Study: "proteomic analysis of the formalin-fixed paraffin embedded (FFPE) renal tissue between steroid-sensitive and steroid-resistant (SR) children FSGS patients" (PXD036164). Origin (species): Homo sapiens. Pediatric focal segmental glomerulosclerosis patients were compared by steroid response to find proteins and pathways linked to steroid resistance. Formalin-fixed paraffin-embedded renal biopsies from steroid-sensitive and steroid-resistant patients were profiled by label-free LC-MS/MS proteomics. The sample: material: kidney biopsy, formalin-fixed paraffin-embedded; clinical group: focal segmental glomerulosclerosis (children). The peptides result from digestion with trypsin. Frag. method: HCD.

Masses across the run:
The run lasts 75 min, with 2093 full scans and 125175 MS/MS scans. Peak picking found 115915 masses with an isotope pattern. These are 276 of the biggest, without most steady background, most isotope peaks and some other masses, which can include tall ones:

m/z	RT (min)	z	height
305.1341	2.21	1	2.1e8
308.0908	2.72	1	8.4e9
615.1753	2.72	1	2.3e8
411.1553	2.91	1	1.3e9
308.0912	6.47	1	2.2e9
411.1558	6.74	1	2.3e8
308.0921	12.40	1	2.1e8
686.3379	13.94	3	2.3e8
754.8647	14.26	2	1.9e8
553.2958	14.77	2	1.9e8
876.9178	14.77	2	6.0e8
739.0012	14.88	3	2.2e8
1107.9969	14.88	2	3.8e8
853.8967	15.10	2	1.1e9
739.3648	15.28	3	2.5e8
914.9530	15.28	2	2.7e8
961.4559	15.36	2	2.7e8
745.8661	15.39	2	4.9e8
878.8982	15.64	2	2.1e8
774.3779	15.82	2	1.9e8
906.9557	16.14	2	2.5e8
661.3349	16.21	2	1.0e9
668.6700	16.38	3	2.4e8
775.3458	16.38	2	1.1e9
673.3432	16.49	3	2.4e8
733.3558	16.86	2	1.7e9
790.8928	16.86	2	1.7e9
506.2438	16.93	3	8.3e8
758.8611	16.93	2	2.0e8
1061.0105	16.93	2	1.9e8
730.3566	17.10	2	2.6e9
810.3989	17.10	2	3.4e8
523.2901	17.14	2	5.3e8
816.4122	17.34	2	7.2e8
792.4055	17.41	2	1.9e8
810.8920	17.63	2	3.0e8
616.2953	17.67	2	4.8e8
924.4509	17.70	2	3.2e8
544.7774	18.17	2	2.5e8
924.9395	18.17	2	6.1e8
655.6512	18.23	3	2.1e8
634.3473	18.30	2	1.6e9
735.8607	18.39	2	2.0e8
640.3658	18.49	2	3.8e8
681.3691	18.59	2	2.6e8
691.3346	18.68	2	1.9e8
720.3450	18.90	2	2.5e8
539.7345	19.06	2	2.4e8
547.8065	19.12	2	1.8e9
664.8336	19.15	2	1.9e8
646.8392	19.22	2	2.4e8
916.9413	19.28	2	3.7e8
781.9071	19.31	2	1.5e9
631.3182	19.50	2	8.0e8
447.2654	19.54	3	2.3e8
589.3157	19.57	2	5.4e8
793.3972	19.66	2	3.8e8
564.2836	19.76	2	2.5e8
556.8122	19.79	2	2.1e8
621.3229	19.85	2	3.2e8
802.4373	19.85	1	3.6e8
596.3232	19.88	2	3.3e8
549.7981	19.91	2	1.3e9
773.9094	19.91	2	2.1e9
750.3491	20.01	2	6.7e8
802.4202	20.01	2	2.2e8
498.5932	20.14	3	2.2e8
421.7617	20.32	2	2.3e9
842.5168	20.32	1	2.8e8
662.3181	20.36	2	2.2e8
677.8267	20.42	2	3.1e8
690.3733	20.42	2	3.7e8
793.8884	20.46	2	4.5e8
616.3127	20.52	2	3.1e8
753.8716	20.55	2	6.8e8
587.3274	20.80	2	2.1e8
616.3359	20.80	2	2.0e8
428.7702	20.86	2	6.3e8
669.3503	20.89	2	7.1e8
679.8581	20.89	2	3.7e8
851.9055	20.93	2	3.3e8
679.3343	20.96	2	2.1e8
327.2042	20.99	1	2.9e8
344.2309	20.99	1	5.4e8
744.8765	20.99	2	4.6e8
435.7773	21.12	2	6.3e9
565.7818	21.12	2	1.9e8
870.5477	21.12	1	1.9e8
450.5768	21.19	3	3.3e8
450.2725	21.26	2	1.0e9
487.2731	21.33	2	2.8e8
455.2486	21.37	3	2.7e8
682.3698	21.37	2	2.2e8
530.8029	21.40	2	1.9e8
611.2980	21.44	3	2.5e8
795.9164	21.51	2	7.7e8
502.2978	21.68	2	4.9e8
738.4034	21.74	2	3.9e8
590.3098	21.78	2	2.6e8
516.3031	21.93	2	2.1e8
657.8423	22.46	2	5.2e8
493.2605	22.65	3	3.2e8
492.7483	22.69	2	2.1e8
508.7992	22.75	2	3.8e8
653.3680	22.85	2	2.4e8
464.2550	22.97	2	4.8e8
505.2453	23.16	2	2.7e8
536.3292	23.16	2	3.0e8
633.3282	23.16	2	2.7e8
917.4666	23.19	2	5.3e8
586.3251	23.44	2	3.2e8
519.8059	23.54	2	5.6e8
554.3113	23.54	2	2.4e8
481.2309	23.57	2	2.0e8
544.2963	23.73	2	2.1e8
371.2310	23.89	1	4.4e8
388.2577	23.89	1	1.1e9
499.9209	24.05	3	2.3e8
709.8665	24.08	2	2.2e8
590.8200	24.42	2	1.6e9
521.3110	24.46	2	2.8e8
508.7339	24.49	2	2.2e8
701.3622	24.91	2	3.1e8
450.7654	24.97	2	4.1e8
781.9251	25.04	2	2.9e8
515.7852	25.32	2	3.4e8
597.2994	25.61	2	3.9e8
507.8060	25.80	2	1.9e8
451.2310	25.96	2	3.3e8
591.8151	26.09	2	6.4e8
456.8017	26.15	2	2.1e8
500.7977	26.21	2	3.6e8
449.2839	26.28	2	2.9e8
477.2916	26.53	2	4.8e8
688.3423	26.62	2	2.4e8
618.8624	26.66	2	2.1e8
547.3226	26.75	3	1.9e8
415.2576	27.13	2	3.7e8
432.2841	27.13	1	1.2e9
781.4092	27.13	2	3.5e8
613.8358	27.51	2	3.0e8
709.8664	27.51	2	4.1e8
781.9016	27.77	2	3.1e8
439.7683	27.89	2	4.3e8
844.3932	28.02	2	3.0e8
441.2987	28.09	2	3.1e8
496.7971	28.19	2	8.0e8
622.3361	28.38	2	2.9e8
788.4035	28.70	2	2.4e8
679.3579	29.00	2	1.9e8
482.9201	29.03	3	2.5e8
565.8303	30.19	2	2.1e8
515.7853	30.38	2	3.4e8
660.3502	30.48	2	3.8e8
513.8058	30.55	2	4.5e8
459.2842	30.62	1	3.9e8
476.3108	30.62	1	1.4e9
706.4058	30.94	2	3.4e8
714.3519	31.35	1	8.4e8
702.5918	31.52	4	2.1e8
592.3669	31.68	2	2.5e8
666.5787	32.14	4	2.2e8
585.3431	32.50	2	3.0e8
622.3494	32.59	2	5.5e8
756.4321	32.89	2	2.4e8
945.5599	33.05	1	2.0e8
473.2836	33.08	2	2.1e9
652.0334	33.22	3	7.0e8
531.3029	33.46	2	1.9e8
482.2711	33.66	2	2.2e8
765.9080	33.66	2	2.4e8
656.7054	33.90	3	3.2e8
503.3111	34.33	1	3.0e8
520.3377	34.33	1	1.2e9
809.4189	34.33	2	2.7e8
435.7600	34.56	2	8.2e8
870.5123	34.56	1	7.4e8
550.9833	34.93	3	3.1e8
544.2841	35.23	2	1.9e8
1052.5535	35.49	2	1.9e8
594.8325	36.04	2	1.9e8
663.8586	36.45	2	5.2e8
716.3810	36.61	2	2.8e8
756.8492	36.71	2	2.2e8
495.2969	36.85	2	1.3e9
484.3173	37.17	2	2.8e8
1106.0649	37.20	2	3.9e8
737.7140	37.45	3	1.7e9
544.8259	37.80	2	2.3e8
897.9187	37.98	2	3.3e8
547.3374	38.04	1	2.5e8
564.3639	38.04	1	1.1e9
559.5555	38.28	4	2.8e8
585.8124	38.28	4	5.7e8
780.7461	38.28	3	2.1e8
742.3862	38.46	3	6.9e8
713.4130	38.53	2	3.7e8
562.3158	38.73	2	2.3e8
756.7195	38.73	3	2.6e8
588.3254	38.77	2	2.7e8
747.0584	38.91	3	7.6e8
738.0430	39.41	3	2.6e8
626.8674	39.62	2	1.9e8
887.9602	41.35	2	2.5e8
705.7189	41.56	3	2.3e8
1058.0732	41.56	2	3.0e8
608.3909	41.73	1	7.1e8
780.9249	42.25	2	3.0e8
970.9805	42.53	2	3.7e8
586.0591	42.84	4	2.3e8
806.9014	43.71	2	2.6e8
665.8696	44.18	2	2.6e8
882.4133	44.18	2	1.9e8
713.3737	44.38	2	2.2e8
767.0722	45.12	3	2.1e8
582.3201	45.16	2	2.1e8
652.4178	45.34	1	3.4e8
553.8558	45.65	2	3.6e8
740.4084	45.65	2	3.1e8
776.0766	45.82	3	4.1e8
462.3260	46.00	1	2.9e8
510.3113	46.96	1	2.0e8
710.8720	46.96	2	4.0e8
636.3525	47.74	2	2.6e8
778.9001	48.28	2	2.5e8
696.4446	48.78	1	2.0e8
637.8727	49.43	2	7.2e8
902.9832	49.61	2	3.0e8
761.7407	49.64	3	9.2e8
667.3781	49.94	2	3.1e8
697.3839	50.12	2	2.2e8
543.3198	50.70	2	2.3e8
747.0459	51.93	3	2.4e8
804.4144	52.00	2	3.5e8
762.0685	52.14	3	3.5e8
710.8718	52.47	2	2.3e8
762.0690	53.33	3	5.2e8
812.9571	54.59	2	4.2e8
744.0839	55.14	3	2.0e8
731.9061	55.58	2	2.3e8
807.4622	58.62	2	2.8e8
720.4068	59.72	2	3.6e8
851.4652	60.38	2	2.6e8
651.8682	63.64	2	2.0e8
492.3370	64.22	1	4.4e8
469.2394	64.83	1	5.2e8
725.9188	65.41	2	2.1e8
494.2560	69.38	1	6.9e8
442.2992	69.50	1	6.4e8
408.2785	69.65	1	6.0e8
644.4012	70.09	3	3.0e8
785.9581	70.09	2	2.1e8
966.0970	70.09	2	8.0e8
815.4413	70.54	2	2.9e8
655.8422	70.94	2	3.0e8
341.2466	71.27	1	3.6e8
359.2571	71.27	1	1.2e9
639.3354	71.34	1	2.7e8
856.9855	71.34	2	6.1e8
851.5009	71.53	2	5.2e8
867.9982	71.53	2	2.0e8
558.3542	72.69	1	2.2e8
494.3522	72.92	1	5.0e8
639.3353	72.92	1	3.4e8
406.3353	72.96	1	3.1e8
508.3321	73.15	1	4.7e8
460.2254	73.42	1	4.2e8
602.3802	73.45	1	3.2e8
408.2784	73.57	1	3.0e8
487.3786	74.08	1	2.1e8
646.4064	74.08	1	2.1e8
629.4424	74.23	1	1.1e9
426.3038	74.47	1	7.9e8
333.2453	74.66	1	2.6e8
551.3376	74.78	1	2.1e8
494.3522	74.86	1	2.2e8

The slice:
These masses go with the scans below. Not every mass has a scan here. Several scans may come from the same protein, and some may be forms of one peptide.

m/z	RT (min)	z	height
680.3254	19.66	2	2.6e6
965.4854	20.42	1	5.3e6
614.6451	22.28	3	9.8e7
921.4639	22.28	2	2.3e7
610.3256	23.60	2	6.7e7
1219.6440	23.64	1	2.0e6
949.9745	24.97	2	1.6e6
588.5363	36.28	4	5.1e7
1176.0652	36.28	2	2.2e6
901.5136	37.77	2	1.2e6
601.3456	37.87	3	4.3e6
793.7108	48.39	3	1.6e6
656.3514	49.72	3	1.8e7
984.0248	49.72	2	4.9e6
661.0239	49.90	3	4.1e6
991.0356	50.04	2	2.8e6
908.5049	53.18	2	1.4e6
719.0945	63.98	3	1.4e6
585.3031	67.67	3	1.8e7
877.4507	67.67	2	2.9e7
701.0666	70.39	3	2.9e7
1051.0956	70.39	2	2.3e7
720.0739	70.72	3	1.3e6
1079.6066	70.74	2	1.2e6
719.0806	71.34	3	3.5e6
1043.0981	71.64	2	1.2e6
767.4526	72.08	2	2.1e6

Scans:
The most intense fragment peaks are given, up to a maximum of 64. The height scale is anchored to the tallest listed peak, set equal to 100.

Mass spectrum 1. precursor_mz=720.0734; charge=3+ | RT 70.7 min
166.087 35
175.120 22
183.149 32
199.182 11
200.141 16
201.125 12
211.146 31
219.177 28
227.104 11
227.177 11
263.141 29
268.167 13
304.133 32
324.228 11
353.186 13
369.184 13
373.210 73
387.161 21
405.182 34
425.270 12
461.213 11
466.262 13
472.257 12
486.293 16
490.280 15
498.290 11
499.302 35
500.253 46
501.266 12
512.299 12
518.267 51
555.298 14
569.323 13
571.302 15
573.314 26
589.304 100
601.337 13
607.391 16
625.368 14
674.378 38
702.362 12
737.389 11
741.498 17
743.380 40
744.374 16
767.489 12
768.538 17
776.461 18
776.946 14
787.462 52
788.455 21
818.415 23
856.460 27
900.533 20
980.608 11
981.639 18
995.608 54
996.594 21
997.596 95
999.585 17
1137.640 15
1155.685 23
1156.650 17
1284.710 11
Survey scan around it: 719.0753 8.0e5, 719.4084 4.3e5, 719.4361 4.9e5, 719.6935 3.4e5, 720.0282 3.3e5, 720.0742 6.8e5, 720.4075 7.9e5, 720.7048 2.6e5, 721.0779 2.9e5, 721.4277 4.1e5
Top hit: (+57.02)-VM(+15.99)TIAPGLFGTPLLTSLPEK
Match confidence: 0.90
Next best: nothing close
Peak annotations:
y3 +PEK: 373.210
y4 +L: 486.293
y6 +TS: 674.378
y7 +L: 787.462
y8 +L: 900.533
y9 +P: 997.596
y9^2+: 499.302
y11 +GT: 1155.685
b2 +(+57.02)-VM(+15.99): 304.133
b3 +T: 405.182
b4 +I: 518.267
b5 +A: 589.304
b7 +PG: 743.380
b8 +L: 856.460
y11-18: 1137.640
y11-18^2+: 569.323
y12-18: 1284.710
y15-17^2+: 776.946
b4-18: 500.253
int. PL-28: 183.149
int. LL-28: 199.182
int. SL: 201.125
int. PL: 211.146
int. PE: 227.104
int. LL: 227.177
int. PGL: 268.167
int. PLL: 324.228
int. PGLFG: 472.257

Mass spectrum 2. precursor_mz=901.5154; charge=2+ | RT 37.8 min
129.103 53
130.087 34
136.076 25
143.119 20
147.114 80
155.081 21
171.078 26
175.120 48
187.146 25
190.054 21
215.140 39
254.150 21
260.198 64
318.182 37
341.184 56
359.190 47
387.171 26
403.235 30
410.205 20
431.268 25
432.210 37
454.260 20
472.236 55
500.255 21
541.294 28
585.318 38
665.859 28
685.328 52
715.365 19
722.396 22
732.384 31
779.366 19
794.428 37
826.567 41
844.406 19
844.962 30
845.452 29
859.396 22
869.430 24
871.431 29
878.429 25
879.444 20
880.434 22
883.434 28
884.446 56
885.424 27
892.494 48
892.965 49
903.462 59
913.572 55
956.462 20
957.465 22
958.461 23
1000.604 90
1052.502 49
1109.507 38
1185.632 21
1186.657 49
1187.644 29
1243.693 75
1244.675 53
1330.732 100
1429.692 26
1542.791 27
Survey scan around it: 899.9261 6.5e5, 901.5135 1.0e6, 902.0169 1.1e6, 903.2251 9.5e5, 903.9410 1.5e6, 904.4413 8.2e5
Top hit: LTGSLSGWSSPK(+14.02)DVILK
Match confidence: 0.65
Next best: LTGSLSGWSSPKD(+14.02)VILK, probability 0.20
The peaks do not settle the modification site.
Peak annotations (top candidate):
y1 +K: 147.114
y2 +L: 260.198
y8: 913.572
y9 +S: 1000.604
y11 +GW: 1243.693
y12 +S: 1330.732
y15^2+ +GSL: 794.428
y16^2+ +T: 844.962
b2 +LT: 215.140
b4 +GS: 359.190
b14^2+: 715.365
b15 +I: 1542.791
y1-18: 129.103
y1-17: 130.087
b3-18: 254.150
b4-18: 341.184
b5-18: 454.260
b6-18: 541.294
b9-18: 871.431
b10-18: 958.461
a2: 187.146
prec-18^2+: 892.494

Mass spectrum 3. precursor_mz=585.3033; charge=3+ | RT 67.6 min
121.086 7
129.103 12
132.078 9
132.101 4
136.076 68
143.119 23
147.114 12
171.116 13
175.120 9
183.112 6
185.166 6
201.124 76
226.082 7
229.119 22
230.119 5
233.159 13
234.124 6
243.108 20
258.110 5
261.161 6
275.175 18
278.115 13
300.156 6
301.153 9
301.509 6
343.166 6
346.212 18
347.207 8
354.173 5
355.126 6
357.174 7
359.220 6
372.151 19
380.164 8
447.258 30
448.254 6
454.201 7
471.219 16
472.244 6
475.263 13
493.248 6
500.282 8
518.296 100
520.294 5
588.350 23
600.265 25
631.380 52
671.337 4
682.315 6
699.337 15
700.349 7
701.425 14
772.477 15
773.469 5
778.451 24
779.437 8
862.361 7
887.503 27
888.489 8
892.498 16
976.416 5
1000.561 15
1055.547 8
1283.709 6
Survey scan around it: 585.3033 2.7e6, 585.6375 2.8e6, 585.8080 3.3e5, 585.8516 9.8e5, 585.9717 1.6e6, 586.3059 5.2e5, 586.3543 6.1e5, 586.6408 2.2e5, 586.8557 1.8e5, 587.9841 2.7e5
Top hit: DINQEVYNFLATAGAK
Match confidence: 0.99
Next best: nothing close
Peak annotations:
y1 +K: 147.114
y3 +GA: 275.175
y4 +A: 346.212
y5 +T: 447.258
y6 +A: 518.296
y7 +L: 631.380
y8 +F: 778.451
y9 +N: 892.498
y10 +Y: 1055.547
b2 +DI: 229.119
b3 +N: 343.166
b4 +Q: 471.219
b5 +E: 600.265
b6 +V: 699.337
y1-18: 129.103
y6-18: 500.282
b4-17: 454.201
b6-17: 682.315
a2: 201.124
a6: 671.337
int. NQ: 243.108
int. QE: 258.110
int. FL: 261.161
int. YN: 278.115
int. ATAG: 301.153
int. NQE: 372.151
immonium Y: 136.076
Probable co-eluting peptide: GILDALLQTAR [z=2] - b2 171.116, y1 175.120, y3 347.207, y4 475.263, y5 588.350, y7 772.477, y8 887.503

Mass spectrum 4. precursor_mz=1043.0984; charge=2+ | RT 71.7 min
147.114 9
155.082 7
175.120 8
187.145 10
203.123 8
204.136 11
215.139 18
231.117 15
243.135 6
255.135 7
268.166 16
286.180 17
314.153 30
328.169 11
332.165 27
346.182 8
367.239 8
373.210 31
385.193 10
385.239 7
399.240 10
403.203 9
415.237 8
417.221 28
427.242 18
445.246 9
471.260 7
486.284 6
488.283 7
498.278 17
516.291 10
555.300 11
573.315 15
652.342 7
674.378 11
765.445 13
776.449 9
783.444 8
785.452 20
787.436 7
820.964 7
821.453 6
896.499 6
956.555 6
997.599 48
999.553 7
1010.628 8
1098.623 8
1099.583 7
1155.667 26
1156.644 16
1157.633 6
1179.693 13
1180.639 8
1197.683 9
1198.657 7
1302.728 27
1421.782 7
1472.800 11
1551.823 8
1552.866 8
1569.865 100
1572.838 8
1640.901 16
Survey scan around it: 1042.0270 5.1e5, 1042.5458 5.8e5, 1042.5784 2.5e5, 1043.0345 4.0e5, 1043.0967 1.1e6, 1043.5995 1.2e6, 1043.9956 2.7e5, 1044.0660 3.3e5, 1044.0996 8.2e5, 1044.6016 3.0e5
Against scan 1, the neutral mass is about 73.02 Da lighter. The peaks in common include scan 1's y3, y4, y6, y9 and y11. Shifted by that mass: scan 1's b2 to 231.117, b3 to 332.165, b4 to 445.246, b5 to 516.291, b8 to 783.444.
Top hit: VMTIAPGLFGTPLLTSLPEK
Match confidence: 0.99
Next best: nothing close
Peak annotations:
y1 +K: 147.114
y3 +PE: 373.210
y4 +L: 486.284
y5 +S: 573.315
y6 +T: 674.378
y9 +PLL: 997.599
y10 +T: 1098.623
y11 +G: 1155.667
y12 +F: 1302.728
y15 +PGL: 1569.865
y15^2+: 785.452
y16 +A: 1640.901
y16^2+: 820.964
b2 +VM: 231.117
b3 +T: 332.165
b4 +I: 445.246
b5 +A: 516.291
b8 +PGL: 783.444
y15-17: 1552.866
y15-18^2+: 776.449
b3-18: 314.153
b4-18: 427.242
b5-18: 498.278
b7-18: 652.342
b8-18: 765.445
a2: 203.123
int. PG: 155.082
int. TI-28: 187.145
int. TI: 215.139
int. PGL: 268.166
int. MTI-18: 328.169
int. MTI: 346.182
int. PGLF: 415.237
int. MTIA: 417.221

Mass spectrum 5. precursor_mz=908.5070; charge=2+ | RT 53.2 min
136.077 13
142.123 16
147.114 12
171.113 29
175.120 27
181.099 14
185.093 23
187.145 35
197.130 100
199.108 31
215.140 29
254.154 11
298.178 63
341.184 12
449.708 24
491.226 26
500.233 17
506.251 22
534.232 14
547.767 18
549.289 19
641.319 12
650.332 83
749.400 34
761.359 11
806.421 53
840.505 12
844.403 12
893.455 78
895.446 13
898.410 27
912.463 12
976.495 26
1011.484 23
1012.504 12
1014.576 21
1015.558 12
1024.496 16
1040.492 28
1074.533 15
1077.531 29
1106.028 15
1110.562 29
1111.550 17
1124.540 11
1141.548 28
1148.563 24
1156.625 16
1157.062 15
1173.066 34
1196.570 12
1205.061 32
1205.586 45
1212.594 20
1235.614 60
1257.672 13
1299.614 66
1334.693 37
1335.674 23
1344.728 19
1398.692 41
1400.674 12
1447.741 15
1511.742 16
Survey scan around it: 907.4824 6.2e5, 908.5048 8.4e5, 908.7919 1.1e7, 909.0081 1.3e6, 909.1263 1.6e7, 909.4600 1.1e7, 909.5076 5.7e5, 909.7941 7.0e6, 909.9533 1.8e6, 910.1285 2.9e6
Top hit: LTGSLSGWSSPKDVILK(+27.99)
Match confidence: 0.20
Next best: LTGSLSGWSSPK(+27.99)DVILK, probability 0.20
The peaks do not settle the modification site.
Peak annotations (top candidate):
y7: 840.505
y9 +SS: 1014.576
y11 +GW: 1257.672
y12 +S: 1344.728
b2 +LT: 215.140
b2-18: 197.130
b3-18: 254.154
b4-18: 341.184
b13-17: 1299.614
b14-17: 1398.692
b15-17: 1511.742
a2: 187.145

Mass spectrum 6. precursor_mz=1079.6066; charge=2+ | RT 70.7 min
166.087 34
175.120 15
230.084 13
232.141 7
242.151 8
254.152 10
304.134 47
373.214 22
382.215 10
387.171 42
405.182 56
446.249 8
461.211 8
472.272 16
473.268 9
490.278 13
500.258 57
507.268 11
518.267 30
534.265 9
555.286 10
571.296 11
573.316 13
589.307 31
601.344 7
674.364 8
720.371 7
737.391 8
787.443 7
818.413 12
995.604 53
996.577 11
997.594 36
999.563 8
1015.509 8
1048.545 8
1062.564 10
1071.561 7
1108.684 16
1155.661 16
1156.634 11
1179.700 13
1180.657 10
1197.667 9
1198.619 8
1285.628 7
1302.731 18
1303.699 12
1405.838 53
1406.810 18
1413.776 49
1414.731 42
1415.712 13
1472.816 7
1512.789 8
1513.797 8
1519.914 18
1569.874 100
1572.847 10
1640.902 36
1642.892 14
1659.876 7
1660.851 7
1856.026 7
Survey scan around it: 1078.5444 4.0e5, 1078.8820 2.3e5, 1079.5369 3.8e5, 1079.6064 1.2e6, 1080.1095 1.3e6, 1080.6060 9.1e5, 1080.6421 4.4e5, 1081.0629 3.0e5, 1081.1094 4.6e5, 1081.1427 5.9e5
The same neutral mass as scan 1, in a different charge state and at about the same time. Shared peaks include that scan's b2, b3, b4, b5, y3, y6, y9 and y11.
Top hit: (+57.02)-VM(+15.99)TIAPGLFGTPLLTSLPEK
Match confidence: 0.90
Next best: nothing close
Peak annotations:
y3 +PEK: 373.214
y5 +SL: 573.316
y6 +T: 674.364
y7 +L: 787.443
y9 +PL: 997.594
y11 +GT: 1155.661
y12 +F: 1302.731
y14 +GL: 1472.816
y15 +P: 1569.874
y16 +A: 1640.902
b2 +(+57.02)-VM(+15.99): 304.134
b3 +T: 405.182
b4 +I: 518.267
b5 +A: 589.307
b3-18: 387.171
b4-18: 500.258
b5-18: 571.296

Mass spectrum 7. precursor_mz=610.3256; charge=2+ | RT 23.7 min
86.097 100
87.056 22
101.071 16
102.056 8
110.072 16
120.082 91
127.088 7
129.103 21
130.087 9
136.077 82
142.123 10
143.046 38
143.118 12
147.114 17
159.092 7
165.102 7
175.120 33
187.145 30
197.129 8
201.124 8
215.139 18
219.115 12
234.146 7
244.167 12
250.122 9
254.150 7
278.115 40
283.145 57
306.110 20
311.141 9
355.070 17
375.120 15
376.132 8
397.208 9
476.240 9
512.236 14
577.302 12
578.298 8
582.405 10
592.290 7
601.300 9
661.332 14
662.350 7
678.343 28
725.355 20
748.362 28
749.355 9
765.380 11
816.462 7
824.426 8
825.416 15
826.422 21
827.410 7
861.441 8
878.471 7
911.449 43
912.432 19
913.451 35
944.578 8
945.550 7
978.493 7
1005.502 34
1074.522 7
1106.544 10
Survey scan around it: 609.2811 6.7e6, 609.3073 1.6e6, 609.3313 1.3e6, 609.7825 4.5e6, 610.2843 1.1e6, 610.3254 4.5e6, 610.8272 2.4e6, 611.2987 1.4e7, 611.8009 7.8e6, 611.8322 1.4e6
Top hit: LTGSLSGWSSPK
Match confidence: 0.99
Next best: nothing close
Peak annotations:
y1 +K: 147.114
y2 +P: 244.167
y6: 661.332
y7 +S: 748.362
y8 +L: 861.441
y10 +GS: 1005.502
y11 +T: 1106.544
b2 +LT: 215.139
y1-18: 129.103
y1-17: 130.087
b2-18: 197.129
b3-18: 254.150
a2: 187.145
immonium L/I: 86.097
immonium W: 159.092

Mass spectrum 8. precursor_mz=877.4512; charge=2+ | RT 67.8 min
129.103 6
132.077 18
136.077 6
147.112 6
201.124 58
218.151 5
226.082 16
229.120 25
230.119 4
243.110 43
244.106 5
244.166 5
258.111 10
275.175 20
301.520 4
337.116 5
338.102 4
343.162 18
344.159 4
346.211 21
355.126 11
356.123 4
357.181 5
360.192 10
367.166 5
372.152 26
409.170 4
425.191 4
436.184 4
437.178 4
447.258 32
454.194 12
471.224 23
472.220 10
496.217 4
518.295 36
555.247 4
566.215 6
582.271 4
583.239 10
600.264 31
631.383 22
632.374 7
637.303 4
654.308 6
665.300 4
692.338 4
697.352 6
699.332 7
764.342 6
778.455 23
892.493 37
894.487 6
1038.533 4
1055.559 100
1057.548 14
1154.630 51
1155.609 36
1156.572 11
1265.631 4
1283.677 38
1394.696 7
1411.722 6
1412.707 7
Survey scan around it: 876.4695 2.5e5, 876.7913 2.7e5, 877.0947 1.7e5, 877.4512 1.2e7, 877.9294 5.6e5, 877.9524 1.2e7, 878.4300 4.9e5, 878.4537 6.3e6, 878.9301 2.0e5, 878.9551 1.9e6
Same neutral mass as scan 3, at another charge and at about the same time. Recurring here: scan 3's y3, y4, y5, y6, y7, y8, y9 and y10.
Top hit: DINQEVYNFLATAGAK
Match confidence: 0.99
Next best: nothing close
Peak annotations:
y1 +K: 147.112
y2 +A: 218.151
y3 +G: 275.175
y4 +A: 346.211
y5 +T: 447.258
y6 +A: 518.295
y7 +L: 631.383
y8 +F: 778.455
y9 +N: 892.493
y10 +Y: 1055.559
y11 +V: 1154.630
y12 +E: 1283.677
y13 +Q: 1411.722
b2 +DI: 229.120
b3 +N: 343.162
b4 +Q: 471.224
b5 +E: 600.264
b6 +V: 699.332
y1-18: 129.103
y10-17: 1038.533
y13-17: 1394.696
y13-18^2+: 697.352
b4-17: 454.194
b5-17: 583.239
a2: 201.124
int. NQ: 243.110
int. QE: 258.111
int. QEV: 357.181
int. NQE: 372.152
immonium Y: 136.077

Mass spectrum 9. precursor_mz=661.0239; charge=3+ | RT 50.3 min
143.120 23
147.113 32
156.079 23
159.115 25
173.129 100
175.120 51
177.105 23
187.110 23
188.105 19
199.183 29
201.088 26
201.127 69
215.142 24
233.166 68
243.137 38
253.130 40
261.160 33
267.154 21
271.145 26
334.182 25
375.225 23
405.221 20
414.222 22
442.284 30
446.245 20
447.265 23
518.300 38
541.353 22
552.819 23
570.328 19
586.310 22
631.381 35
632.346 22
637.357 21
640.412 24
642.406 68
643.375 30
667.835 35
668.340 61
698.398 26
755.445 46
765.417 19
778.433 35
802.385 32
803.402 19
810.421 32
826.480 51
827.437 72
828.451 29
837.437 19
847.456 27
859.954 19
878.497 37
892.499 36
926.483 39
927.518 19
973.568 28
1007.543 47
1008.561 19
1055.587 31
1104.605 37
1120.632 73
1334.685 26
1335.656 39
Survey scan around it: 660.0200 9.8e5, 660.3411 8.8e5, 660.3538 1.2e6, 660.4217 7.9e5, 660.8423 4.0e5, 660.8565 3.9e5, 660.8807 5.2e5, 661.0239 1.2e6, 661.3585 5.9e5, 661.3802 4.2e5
Compared with scan 3, the neutral mass is about 227.16 Da heavier. Recurring here: that scan's y1, y5, y6, y7, y8 and y9. Moved by the same mass: scan 3's b3 to 570.328 (b5 here), b5 to 827.437 (b7 here), b6 to 926.483 (b8 here).
Top hit: AK(+28.03)DINQEVYNFLATAGAK
Match confidence: 0.80
Next best: nothing close
Peak annotations:
y1 +K: 147.113
y5: 447.265
y6 +A: 518.300
y7 +L: 631.381
y8 +F: 778.433
y9 +N: 892.499
b5: 570.328
b6 +Q: 698.398
b7 +E: 827.437
b7^2+: 414.222
b8 +V: 926.483
y2-17: 201.127
b7-17: 810.421
b7-18^2+: 405.221

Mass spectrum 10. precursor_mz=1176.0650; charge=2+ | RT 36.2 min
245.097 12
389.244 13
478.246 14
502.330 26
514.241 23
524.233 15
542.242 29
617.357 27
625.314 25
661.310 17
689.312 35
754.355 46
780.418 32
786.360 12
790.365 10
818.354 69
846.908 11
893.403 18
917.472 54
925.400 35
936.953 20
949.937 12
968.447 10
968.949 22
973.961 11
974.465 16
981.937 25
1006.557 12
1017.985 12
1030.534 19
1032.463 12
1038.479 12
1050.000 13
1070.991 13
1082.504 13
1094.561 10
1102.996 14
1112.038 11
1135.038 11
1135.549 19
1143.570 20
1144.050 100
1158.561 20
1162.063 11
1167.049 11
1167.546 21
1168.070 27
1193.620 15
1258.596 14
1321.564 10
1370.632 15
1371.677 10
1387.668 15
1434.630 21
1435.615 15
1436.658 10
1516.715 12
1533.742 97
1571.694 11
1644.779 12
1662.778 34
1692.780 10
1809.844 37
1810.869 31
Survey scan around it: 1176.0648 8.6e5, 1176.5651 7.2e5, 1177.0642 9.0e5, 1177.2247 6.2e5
Top hit: VAM(+15.99)SHFEPNEYIHYDLLEK
Match confidence: 0.99
Next best: nothing close
Peak annotations:
y3 +LEK: 389.244
y4 +L: 502.330
y5 +D: 617.357
y6 +Y: 780.418
y7 +H: 917.472
y9 +YI: 1193.620
y12 +PNE: 1533.742
y13 +E: 1662.778
y14 +F: 1809.844
y15^2+ +H: 973.961
b5: 542.242
b6 +F: 689.312
b7 +E: 818.354
b11: 1321.564
b12 +I: 1434.630
b13 +H: 1571.694
b13^2+: 786.360
b15^2+ +YD: 925.400
b16^2+ +L: 981.937
b17^2+ +L: 1038.479
b18^2+ +E: 1102.996
y12-17: 1516.715
y13-18: 1644.779
y17-17^2+: 1082.504
b5-18: 524.233
b6-64: 625.314
b7-64: 754.355
b12-64: 1370.632
a5: 514.241
a6: 661.310
prec-64^2+: 1144.050
prec-18^2+: 1167.049
prec-17^2+: 1167.546
y15^2+ isotope: 974.465

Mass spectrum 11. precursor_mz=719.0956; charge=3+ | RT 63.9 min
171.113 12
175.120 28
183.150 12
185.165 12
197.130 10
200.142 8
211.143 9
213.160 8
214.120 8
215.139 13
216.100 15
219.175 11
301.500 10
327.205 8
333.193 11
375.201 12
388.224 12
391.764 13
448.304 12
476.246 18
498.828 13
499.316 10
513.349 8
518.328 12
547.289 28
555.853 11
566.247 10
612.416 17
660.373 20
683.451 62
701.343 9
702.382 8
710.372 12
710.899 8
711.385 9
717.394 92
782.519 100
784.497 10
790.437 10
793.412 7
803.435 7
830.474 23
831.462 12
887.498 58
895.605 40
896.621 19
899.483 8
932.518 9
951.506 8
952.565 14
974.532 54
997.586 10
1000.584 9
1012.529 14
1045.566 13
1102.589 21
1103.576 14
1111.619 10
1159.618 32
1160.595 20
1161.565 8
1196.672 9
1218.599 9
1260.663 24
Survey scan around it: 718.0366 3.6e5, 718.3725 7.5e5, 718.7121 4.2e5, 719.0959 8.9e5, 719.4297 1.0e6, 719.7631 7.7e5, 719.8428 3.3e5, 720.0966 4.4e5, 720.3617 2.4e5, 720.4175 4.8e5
Top hit: SVK(+28.03)GLVAVITGGASGLGLATAER
Match confidence: 0.50
Next best: nothing close
Peak annotations:
y1 +R: 175.120
y3 +AE: 375.201
y4 +T: 476.246
y5 +A: 547.289
y6 +L: 660.373
y7 +G: 717.394
y8 +L: 830.474
y9 +G: 887.498
y10 +S: 974.532
y11 +A: 1045.566
y12 +G: 1102.589
y13 +G: 1159.618
y14 +T: 1260.663
b5: 513.349
b6 +V: 612.416
b7 +A: 683.451
b8 +V: 782.519
b8^2+: 391.764
b9 +I: 895.605
b9^2+: 448.304
b10^2+ +T: 498.828
b12^2+ +GG: 555.853
b11-18^2+: 518.328
int. GL: 171.113
int. LV-28: 185.165
int. IT-18: 197.130
int. LV: 213.160
int. IT: 215.139
int. TGG: 216.100

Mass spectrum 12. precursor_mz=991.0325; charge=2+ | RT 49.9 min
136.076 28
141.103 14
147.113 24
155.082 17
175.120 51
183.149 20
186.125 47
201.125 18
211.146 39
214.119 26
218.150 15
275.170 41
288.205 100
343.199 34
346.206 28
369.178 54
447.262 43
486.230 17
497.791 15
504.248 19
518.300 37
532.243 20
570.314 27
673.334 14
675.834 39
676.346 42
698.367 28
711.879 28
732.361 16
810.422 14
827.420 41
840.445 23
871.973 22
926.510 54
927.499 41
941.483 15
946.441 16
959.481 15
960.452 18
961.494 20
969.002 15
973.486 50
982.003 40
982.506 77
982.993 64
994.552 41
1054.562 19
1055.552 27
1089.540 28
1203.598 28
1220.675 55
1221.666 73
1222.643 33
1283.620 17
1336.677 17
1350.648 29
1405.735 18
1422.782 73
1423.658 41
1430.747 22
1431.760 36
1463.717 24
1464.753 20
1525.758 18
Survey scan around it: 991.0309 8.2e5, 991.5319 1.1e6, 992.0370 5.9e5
Against scan 3, this peptide measures about 227.16 Da heavier. Shared peaks include that scan's y1, y3, y4, y5, y6 and y10. Shifted by that mass: that scan's b3 to 570.314 (b5 here), b5 to 827.420 (b7 here), b6 to 926.510 (b8 here).
Top hit: AK(+28.03)DINQEVYNFLATAGAK
Match confidence: 0.80
Next best: nothing close
Peak annotations:
y1 +K: 147.113
y2 +A: 218.150
y3 +G: 275.170
y4 +A: 346.206
y5 +T: 447.262
y6 +A: 518.300
y10: 1055.552
y14: 1525.758
b3 +AK(+28.03)D: 343.199
b5 +IN: 570.314
b7 +QE: 827.420
b8 +V: 926.510
b9 +Y: 1089.540
b10 +N: 1203.598
b11 +F: 1350.648
b11^2+: 675.834
y2-17: 201.125
b2-17: 211.146
prec-18^2+: 982.003
prec-17^2+: 982.506
immonium Y: 136.076

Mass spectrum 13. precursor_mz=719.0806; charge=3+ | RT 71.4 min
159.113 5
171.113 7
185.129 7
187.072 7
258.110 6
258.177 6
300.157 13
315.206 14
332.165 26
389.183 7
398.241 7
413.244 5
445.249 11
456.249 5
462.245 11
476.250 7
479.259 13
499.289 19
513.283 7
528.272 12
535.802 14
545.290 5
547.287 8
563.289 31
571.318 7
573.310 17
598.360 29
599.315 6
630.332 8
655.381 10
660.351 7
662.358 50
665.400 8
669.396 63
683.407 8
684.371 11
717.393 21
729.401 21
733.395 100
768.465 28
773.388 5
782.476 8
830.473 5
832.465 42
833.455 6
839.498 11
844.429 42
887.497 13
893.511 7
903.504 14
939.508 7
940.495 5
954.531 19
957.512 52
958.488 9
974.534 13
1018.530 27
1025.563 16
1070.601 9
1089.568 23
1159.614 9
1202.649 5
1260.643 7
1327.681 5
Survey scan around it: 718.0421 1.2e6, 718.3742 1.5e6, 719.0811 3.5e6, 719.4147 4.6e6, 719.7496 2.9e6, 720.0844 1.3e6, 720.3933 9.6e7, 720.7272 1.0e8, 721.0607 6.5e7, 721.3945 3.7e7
Top hit: SVK(+27.99)GLVAVITGGASGLGLATAER
Match confidence: 0.20
Next best: (+27.99)-SVKGLVAVITGGASGLGLATAER, probability 0.15
The peaks do not settle the modification site.
Peak annotations (top candidate):
y4: 476.250
y5 +A: 547.287
y7 +GL: 717.393
y8 +L: 830.473
y9 +G: 887.497
y10 +S: 974.534
y13 +GGA: 1159.614
y14 +T: 1260.643
b7: 683.407
b8 +V: 782.476
y10-17: 957.512
y10-17^2+: 479.259
b7-18: 665.400
a2: 159.113
a3: 315.206

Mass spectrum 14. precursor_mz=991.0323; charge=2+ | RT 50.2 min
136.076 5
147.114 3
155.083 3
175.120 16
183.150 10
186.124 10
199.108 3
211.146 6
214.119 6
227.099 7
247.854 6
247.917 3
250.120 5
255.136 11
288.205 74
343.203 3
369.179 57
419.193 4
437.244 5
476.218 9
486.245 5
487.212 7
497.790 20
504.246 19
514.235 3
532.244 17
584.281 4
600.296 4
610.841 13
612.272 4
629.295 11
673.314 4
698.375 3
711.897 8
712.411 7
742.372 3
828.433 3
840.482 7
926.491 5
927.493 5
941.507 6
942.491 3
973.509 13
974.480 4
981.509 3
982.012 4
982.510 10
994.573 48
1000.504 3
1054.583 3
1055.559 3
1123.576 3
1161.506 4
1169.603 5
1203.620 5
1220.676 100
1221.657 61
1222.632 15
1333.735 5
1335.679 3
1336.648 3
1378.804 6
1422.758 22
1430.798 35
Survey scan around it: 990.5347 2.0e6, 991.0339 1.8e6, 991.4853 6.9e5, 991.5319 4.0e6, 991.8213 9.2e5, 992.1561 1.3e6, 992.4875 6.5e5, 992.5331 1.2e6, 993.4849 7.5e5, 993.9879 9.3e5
Top hit: no reliable match

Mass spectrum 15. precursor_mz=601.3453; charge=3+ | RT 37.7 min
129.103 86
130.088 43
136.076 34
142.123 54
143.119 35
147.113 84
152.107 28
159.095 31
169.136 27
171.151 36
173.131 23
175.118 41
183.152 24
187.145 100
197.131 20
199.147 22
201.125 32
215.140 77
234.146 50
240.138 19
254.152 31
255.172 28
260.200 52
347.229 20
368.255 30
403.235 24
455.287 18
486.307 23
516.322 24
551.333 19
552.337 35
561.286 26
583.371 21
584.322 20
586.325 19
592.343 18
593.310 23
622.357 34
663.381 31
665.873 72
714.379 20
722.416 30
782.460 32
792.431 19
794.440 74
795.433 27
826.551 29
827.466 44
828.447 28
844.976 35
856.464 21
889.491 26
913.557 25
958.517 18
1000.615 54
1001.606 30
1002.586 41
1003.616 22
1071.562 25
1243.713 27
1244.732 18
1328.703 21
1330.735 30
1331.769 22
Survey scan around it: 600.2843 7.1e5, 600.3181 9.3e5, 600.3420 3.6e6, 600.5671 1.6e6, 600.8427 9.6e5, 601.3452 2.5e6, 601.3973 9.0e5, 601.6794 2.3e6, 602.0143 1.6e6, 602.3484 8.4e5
Compared with scan 7, the neutral mass is about 582.38 Da heavier. Recurring here: that scan's b2 and y1. Moved by the same mass: scan 7's y2 to 826.551 (y7 here), y6 to 1243.713 (y11 here), y7 to 1330.735 (y12 here).
Top hit: LTGSLSGWSSPK(+14.02)DVILK
Match confidence: 0.65
Next best: LTGSLSGWSSPKD(+14.02)VILK, probability 0.20
The peaks do not settle the modification site.
Peak annotations (top candidate):
y1 +K: 147.113
y2 +L: 260.200
y3^2+ +I: 187.145
y7: 826.551
y8 +S: 913.557
y9 +S: 1000.615
y11 +GW: 1243.713
y11^2+: 622.357
y12 +S: 1330.735
y12^2+: 665.873
y13^2+ +L: 722.416
y15^2+ +GS: 794.440
y16^2+ +T: 844.976
b2 +LT: 215.140
b16^2+: 828.447
y1-18: 129.103
y1-17: 130.088
b2-18: 197.131
b3-18: 254.152

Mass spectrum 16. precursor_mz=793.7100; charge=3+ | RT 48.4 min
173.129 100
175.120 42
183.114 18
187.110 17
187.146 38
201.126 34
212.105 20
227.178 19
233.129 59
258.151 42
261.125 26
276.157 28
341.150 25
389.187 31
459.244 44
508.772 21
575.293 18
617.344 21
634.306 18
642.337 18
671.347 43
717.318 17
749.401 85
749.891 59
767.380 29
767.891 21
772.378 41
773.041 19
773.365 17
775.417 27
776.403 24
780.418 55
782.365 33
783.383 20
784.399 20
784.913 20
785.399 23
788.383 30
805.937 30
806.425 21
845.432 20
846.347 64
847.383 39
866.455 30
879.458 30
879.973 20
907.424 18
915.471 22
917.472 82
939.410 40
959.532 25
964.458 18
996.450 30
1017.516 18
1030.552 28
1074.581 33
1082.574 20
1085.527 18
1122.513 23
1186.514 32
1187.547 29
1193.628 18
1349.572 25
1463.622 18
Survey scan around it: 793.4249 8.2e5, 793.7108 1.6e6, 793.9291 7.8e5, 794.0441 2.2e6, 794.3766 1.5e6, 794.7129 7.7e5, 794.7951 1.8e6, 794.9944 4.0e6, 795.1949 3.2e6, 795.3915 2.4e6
Top hit: (+27.99)-VAM(+15.99)SHFEPNEYIHYDLLEK
Match confidence: 0.30
Next best: nothing close
Peak annotations:
y2 +EK: 276.157
y5 +DLL: 617.344
y6 +Y: 780.418
y7 +H: 917.472
y7^2+: 459.244
y8 +I: 1030.552
y9 +Y: 1193.628
y12^2+ +PNE: 767.380
b6: 717.318
b7 +E: 846.347
b10 +PNE: 1186.514
b11 +Y: 1349.572
b15^2+: 939.410
y2-18: 258.151
prec-64^3+: 772.378
int. EPN: 341.150

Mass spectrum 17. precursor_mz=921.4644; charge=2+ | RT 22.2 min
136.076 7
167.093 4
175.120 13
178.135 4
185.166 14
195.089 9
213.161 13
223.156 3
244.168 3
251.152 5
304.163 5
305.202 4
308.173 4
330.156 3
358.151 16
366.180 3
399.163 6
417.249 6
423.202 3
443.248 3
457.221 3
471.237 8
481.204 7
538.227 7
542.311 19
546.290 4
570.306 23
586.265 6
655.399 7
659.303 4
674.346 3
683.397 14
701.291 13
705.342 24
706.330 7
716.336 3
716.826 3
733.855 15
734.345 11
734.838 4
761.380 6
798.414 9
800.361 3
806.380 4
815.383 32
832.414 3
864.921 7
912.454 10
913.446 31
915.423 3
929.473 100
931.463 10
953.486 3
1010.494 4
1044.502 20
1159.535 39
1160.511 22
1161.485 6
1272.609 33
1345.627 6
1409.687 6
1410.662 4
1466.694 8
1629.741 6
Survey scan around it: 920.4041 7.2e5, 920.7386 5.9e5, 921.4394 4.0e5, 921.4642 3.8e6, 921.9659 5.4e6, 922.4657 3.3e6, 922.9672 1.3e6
Top hit: IVYGHLDDPASQEIER
Match confidence: 0.99
Next best: nothing close
Peak annotations:
y1 +R: 175.120
y2 +E: 304.163
y3 +I: 417.249
y4 +E: 546.290
y5 +Q: 674.346
y6 +S: 761.380
y7 +A: 832.414
y8 +P: 929.473
y9 +D: 1044.502
y10 +D: 1159.535
y11 +L: 1272.609
y12 +H: 1409.687
y12^2+: 705.342
y13 +G: 1466.694
y13^2+: 733.855
y14 +Y: 1629.741
y14^2+: 815.383
y15^2+ +V: 864.921
b2 +IV: 213.161
b5 +YGH: 570.306
b6 +L: 683.397
b7 +D: 798.414
b8 +D: 913.446
b8^2+: 457.221
b9 +P: 1010.494
y14-18^2+: 806.380
a2: 185.166
a5: 542.311
a6: 655.399
prec-18^2+: 912.454
int. GH-28: 167.093
int. GH: 195.089
int. HL-28: 223.156
int. HL: 251.152
int. GHL: 308.173
int. YGH: 358.151
int. HLD: 366.180
int. GHLD: 423.202
int. YGHL: 471.237
int. HLDD: 481.204
immonium Y: 136.076

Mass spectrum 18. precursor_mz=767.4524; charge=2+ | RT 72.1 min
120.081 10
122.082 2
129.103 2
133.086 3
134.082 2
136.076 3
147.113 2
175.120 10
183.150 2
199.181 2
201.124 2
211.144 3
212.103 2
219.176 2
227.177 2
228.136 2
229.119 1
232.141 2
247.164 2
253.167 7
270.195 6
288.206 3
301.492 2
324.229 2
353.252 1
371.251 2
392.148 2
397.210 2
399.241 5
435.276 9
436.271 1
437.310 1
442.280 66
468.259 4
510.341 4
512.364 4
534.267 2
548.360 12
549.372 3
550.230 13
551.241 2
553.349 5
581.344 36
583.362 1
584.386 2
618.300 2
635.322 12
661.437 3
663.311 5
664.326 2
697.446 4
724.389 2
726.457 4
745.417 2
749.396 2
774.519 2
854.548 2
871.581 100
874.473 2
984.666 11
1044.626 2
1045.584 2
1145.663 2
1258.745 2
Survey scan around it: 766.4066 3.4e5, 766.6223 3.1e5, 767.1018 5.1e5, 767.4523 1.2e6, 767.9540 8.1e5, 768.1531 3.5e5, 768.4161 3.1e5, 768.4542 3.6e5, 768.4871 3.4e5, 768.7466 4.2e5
Top hit: not identified

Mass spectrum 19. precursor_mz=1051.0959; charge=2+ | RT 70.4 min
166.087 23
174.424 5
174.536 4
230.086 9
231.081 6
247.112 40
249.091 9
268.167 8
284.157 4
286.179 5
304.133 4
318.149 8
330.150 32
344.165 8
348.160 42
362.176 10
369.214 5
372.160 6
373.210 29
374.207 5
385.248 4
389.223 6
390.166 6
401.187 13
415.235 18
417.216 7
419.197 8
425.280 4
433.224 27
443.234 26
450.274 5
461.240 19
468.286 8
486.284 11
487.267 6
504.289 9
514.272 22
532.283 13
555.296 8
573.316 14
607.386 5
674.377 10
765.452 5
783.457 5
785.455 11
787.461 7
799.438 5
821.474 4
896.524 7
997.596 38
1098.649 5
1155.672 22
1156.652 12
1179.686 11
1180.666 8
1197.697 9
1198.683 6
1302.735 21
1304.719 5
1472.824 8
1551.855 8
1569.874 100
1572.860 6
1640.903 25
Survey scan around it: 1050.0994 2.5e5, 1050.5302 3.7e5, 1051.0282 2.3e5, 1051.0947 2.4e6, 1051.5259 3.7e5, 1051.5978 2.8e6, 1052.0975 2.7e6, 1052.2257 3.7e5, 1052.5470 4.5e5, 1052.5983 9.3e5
Relative to scan 1, the neutral mass is about 57.02 Da lighter. The peaks in common include that scan's y3, y4, y6, y7, y9 and y11. Shifted by that mass: scan 1's b2 to 247.112, b3 to 348.160, b4 to 461.240, b5 to 532.283, b8 to 799.438.
Top hit: VM(+15.99)TIAPGLFGTPLLTSLPEK
Match confidence: 0.99
Next best: nothing close
Peak annotations:
y3 +PEK: 373.210
y4 +L: 486.284
y5 +S: 573.316
y6 +T: 674.377
y7 +L: 787.461
y9 +PL: 997.596
y10 +T: 1098.649
y11 +G: 1155.672
y12 +F: 1302.735
y14 +GL: 1472.824
y15 +P: 1569.874
y15^2+: 785.455
y16 +A: 1640.903
b2 +VM(+15.99): 247.112
b3 +T: 348.160
b4 +I: 461.240
b5 +A: 532.283
b8 +PGL: 799.438
y4-18: 468.286
y15-18: 1551.855
b3-18: 330.150
b4-18: 443.234
b5-18: 514.272
a5: 504.289
int. M(+15.99)T-18: 231.081
int. M(+15.99)T: 249.091
int. PGL: 268.167
int. TIA: 286.179
int. M(+15.99)TI-18: 344.165
int. M(+15.99)TI: 362.176
int. GTPL: 369.214
int. PGLF: 415.235
int. TPLL: 425.280

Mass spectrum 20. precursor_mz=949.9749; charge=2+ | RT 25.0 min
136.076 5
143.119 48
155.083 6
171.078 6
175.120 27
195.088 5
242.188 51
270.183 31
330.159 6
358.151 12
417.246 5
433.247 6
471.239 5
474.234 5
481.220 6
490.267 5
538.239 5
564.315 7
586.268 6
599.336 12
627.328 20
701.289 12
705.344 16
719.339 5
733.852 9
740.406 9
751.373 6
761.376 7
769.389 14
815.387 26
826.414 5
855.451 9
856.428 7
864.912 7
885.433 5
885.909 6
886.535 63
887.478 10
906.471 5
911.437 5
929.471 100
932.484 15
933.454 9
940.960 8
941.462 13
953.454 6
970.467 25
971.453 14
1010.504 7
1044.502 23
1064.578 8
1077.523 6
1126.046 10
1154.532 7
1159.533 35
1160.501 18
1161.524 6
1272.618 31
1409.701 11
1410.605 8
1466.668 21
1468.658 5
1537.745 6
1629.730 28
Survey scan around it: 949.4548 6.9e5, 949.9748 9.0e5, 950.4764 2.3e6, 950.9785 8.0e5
Compared with scan 17, this peptide measures about 57.02 Da heavier. Recurring here: that scan's y10, y11, y12^2+, y13, y13^2+, y14, y14^2+ and y15^2+. Shifted by that mass: scan 17's b2 to 270.183, b5 to 627.328, b6 to 740.406, b7 to 855.451, b8 to 970.467.
Top hit: (+57.02)-IVYGHLDDPASQEIER
Match confidence: 0.80
Next best: nothing close
Peak annotations:
y1 +R: 175.120
y3 +IE: 417.246
y6 +SQE: 761.376
y8 +PA: 929.471
y9 +D: 1044.502
y10 +D: 1159.533
y11 +L: 1272.618
y12^2+ +H: 705.344
y13 +G: 1466.668
y13^2+: 733.852
y14 +Y: 1629.730
y14^2+: 815.387
y15^2+ +V: 864.912
b2 +(+57.02)-IV: 270.183
b3 +Y: 433.247
b4 +G: 490.267
b5 +H: 627.328
b6 +L: 740.406
b7 +D: 855.451
b8 +D: 970.467
a1: 143.119
a2: 242.188
a5: 599.336
prec-18^2+: 940.960
prec-17^2+: 941.462
int. GH: 195.088
int. YGH: 358.151
int. YGHL: 471.239
immonium Y: 136.076

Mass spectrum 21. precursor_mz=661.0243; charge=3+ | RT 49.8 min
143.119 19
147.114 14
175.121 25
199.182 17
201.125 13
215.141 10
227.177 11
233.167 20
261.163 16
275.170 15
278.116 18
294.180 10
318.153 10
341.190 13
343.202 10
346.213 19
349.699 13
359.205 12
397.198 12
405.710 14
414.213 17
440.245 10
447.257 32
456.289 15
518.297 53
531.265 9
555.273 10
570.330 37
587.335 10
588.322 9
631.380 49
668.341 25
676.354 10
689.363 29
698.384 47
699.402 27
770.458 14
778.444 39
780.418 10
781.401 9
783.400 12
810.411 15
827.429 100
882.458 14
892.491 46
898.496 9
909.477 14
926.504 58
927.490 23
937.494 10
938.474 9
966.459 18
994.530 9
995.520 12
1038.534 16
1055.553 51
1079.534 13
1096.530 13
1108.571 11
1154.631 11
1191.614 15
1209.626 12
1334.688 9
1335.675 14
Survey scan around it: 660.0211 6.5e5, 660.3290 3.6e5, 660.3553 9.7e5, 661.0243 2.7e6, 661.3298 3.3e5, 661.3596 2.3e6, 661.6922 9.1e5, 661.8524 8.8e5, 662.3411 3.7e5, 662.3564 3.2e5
Relative to scan 3, the neutral mass is about 227.16 Da heavier. Recurring here: that scan's y3, y4, y5, y6, y7, y8, y9 and y10. Shifted by that mass: scan 3's b2 to 456.289 (b4 here), b3 to 570.330 (b5 here), b4 to 698.384 (b6 here), b5 to 827.429 (b7 here), b6 to 926.504 (b8 here).
Top hit: AK(+28.03)DINQEVYNFLATAGAK
Match confidence: 0.85
Next best: nothing close
Peak annotations:
y1 +K: 147.114
y3 +GA: 275.170
y4 +A: 346.213
y5 +T: 447.257
y6 +A: 518.297
y7 +L: 631.380
y8 +F: 778.444
y9 +N: 892.491
y10 +Y: 1055.553
y11 +V: 1154.631
b3 +AK(+28.03)D: 343.202
b4 +I: 456.289
b5 +N: 570.330
b6 +Q: 698.384
b6^2+: 349.699
b7 +E: 827.429
b7^2+: 414.213
b8 +V: 926.504
b16^2+: 882.458
y2-17: 201.125
y10-17: 1038.534
b6-17^2+: 341.190
b7-17: 810.411
b7-17^2+: 405.710
b8-17: 909.477
int. FL-28: 233.167
int. FL: 261.163
int. YN: 278.116

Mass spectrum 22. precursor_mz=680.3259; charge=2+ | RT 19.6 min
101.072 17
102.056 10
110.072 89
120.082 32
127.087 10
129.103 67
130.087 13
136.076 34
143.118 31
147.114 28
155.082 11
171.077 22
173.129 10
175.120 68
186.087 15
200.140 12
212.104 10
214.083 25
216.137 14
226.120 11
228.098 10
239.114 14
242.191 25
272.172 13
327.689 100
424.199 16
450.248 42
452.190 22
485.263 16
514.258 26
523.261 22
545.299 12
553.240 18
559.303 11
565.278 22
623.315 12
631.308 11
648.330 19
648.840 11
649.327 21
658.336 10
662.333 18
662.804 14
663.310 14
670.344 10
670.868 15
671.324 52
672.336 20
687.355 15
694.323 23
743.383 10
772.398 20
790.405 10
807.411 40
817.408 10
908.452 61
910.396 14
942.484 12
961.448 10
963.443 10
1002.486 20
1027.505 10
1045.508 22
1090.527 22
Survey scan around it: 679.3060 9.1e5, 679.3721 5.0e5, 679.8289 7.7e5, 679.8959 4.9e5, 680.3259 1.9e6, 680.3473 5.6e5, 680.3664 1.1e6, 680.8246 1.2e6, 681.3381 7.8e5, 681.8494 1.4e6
Top hit: (+27.99)-GQTHTLEDFQR
Match confidence: 0.80
Next best: nothing close
Peak annotations:
y1 +R: 175.120
y3 +FQ: 450.248
y4 +D: 565.278
y5 +E: 694.323
y6 +L: 807.411
y7 +T: 908.452
y8 +H: 1045.508
y8^2+: 523.261
b2 +(+27.99)-GQ: 214.083
b4 +TH: 452.190
b5 +T: 553.240
b8 +LED: 910.396
y8-18: 1027.505
y8-18^2+: 514.258
a2: 186.087
a4: 424.199
prec-18^2+: 671.324
int. TH: 239.114
immonium Q: 101.072
immonium E: 102.056
immonium H: 110.072
immonium F: 120.082

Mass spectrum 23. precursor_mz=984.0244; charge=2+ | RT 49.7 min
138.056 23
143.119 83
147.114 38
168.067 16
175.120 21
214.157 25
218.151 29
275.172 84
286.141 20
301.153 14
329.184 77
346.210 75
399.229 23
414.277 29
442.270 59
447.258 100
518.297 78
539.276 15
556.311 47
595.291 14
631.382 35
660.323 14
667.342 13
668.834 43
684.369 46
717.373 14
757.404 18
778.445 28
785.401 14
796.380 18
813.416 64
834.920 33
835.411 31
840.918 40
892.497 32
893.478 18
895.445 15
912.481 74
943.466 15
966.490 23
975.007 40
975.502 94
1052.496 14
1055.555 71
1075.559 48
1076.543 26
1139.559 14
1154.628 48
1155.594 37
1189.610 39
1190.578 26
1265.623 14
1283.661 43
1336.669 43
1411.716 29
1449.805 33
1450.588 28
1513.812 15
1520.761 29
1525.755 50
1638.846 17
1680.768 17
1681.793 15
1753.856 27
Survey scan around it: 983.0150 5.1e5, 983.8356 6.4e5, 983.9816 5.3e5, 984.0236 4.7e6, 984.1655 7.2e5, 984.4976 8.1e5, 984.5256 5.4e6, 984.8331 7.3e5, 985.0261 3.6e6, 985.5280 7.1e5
Against scan 21, the neutral mass is about 14.02 Da lighter. Recurring here: scan 21's y4, y5, y6, y7, y8, y9, y10 and y11. Moved by the same mass: that scan's b3 to 329.184, b4 to 442.270, b5 to 556.311, b6 to 684.369, b7 to 813.416.
Top hit: AK(+14.02)DINQEVYNFLATAGAK
Match confidence: 0.85
Next best: nothing close
Peak annotations:
y1 +K: 147.114
y2 +A: 218.151
y3 +G: 275.172
y4 +A: 346.210
y5 +T: 447.258
y6 +A: 518.297
y7 +L: 631.382
y8 +F: 778.445
y9 +N: 892.497
y10 +Y: 1055.555
y11 +V: 1154.628
y12 +E: 1283.661
y13 +Q: 1411.716
y14 +N: 1525.755
y15 +I: 1638.846
y16 +D: 1753.856
b2 +AK(+14.02): 214.157
b3 +D: 329.184
b4 +I: 442.270
b5 +N: 556.311
b6 +Q: 684.369
b7 +E: 813.416
b8 +V: 912.481
b9 +Y: 1075.559
b10^2+ +N: 595.291
b11 +F: 1336.669
b11^2+: 668.834
b13 +LA: 1520.761
b5-17: 539.276
b6-17: 667.342
b7-17: 796.380
b8-17: 895.445
b11-17^2+: 660.323
prec-18^2+: 975.007
prec-17^2+: 975.502
int. ATAG: 301.153

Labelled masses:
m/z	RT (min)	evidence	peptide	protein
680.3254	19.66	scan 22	(+27.99)-GQTHTLEDFQR (uncertain)	HSD17B10, if the peptide is right
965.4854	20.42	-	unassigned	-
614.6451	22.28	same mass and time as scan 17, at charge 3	IVYGHLDDPASQEIER	ACO2
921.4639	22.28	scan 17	IVYGHLDDPASQEIER	ACO2
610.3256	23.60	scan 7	LTGSLSGWSSPK	ACO2
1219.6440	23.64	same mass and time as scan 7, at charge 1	LTGSLSGWSSPK	ACO2
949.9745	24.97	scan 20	(+57.02)-IVYGHLDDPASQEIER (uncertain)	ACO2, if the peptide is right
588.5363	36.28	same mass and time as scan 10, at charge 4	VAM(+15.99)SHFEPNEYIHYDLLEK	ACO2
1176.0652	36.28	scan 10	VAM(+15.99)SHFEPNEYIHYDLLEK	ACO2
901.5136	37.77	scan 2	LTGSLSGWSSPK(+14.02)DVILK (site uncertain)	ACO2
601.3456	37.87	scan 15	LTGSLSGWSSPK(+14.02)DVILK (site uncertain)	ACO2
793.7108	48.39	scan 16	(+27.99)-VAM(+15.99)SHFEPNEYIHYDLLEK (only a guess)	ACO2, if the peptide is right
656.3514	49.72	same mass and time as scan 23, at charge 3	AK(+14.02)DINQEVYNFLATAGAK	ACO2
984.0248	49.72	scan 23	AK(+14.02)DINQEVYNFLATAGAK	ACO2
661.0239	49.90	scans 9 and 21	AK(+28.03)DINQEVYNFLATAGAK	ACO2
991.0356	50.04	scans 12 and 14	AK(+28.03)DINQEVYNFLATAGAK (uncertain)	ACO2, if the peptide is right
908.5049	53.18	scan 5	LTGSLSGWSSPKDVILK(+27.99) (only a guess)	ACO2, if the peptide is right
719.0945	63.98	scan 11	SVK(+28.03)GLVAVITGGASGLGLATAER (uncertain)	HSD17B10, if the peptide is right
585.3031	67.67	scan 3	DINQEVYNFLATAGAK	ACO2
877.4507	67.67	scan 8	DINQEVYNFLATAGAK	ACO2
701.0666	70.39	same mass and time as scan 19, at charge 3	VM(+15.99)TIAPGLFGTPLLTSLPEK	HSD17B10
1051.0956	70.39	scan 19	VM(+15.99)TIAPGLFGTPLLTSLPEK	HSD17B10
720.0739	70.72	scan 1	(+57.02)-VM(+15.99)TIAPGLFGTPLLTSLPEK	HSD17B10
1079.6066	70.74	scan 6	(+57.02)-VM(+15.99)TIAPGLFGTPLLTSLPEK	HSD17B10
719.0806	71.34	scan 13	SVK(+27.99)GLVAVITGGASGLGLATAER (only a guess)	HSD17B10, if the peptide is right
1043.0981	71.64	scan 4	VMTIAPGLFGTPLLTSLPEK	HSD17B10
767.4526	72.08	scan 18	unassigned	-

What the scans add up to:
- Scans 2, 3, 7, 8, 10, 15, 17, 21 and 23: 6 peptides of Aconitate hydratase, mitochondrial (ACO2, Q99798). These scans cover residues 32-50, 69-84, 143-160 and 234-250 of its 780 residues. Scans 5, 9, 12, 16 and 20 may belong here too.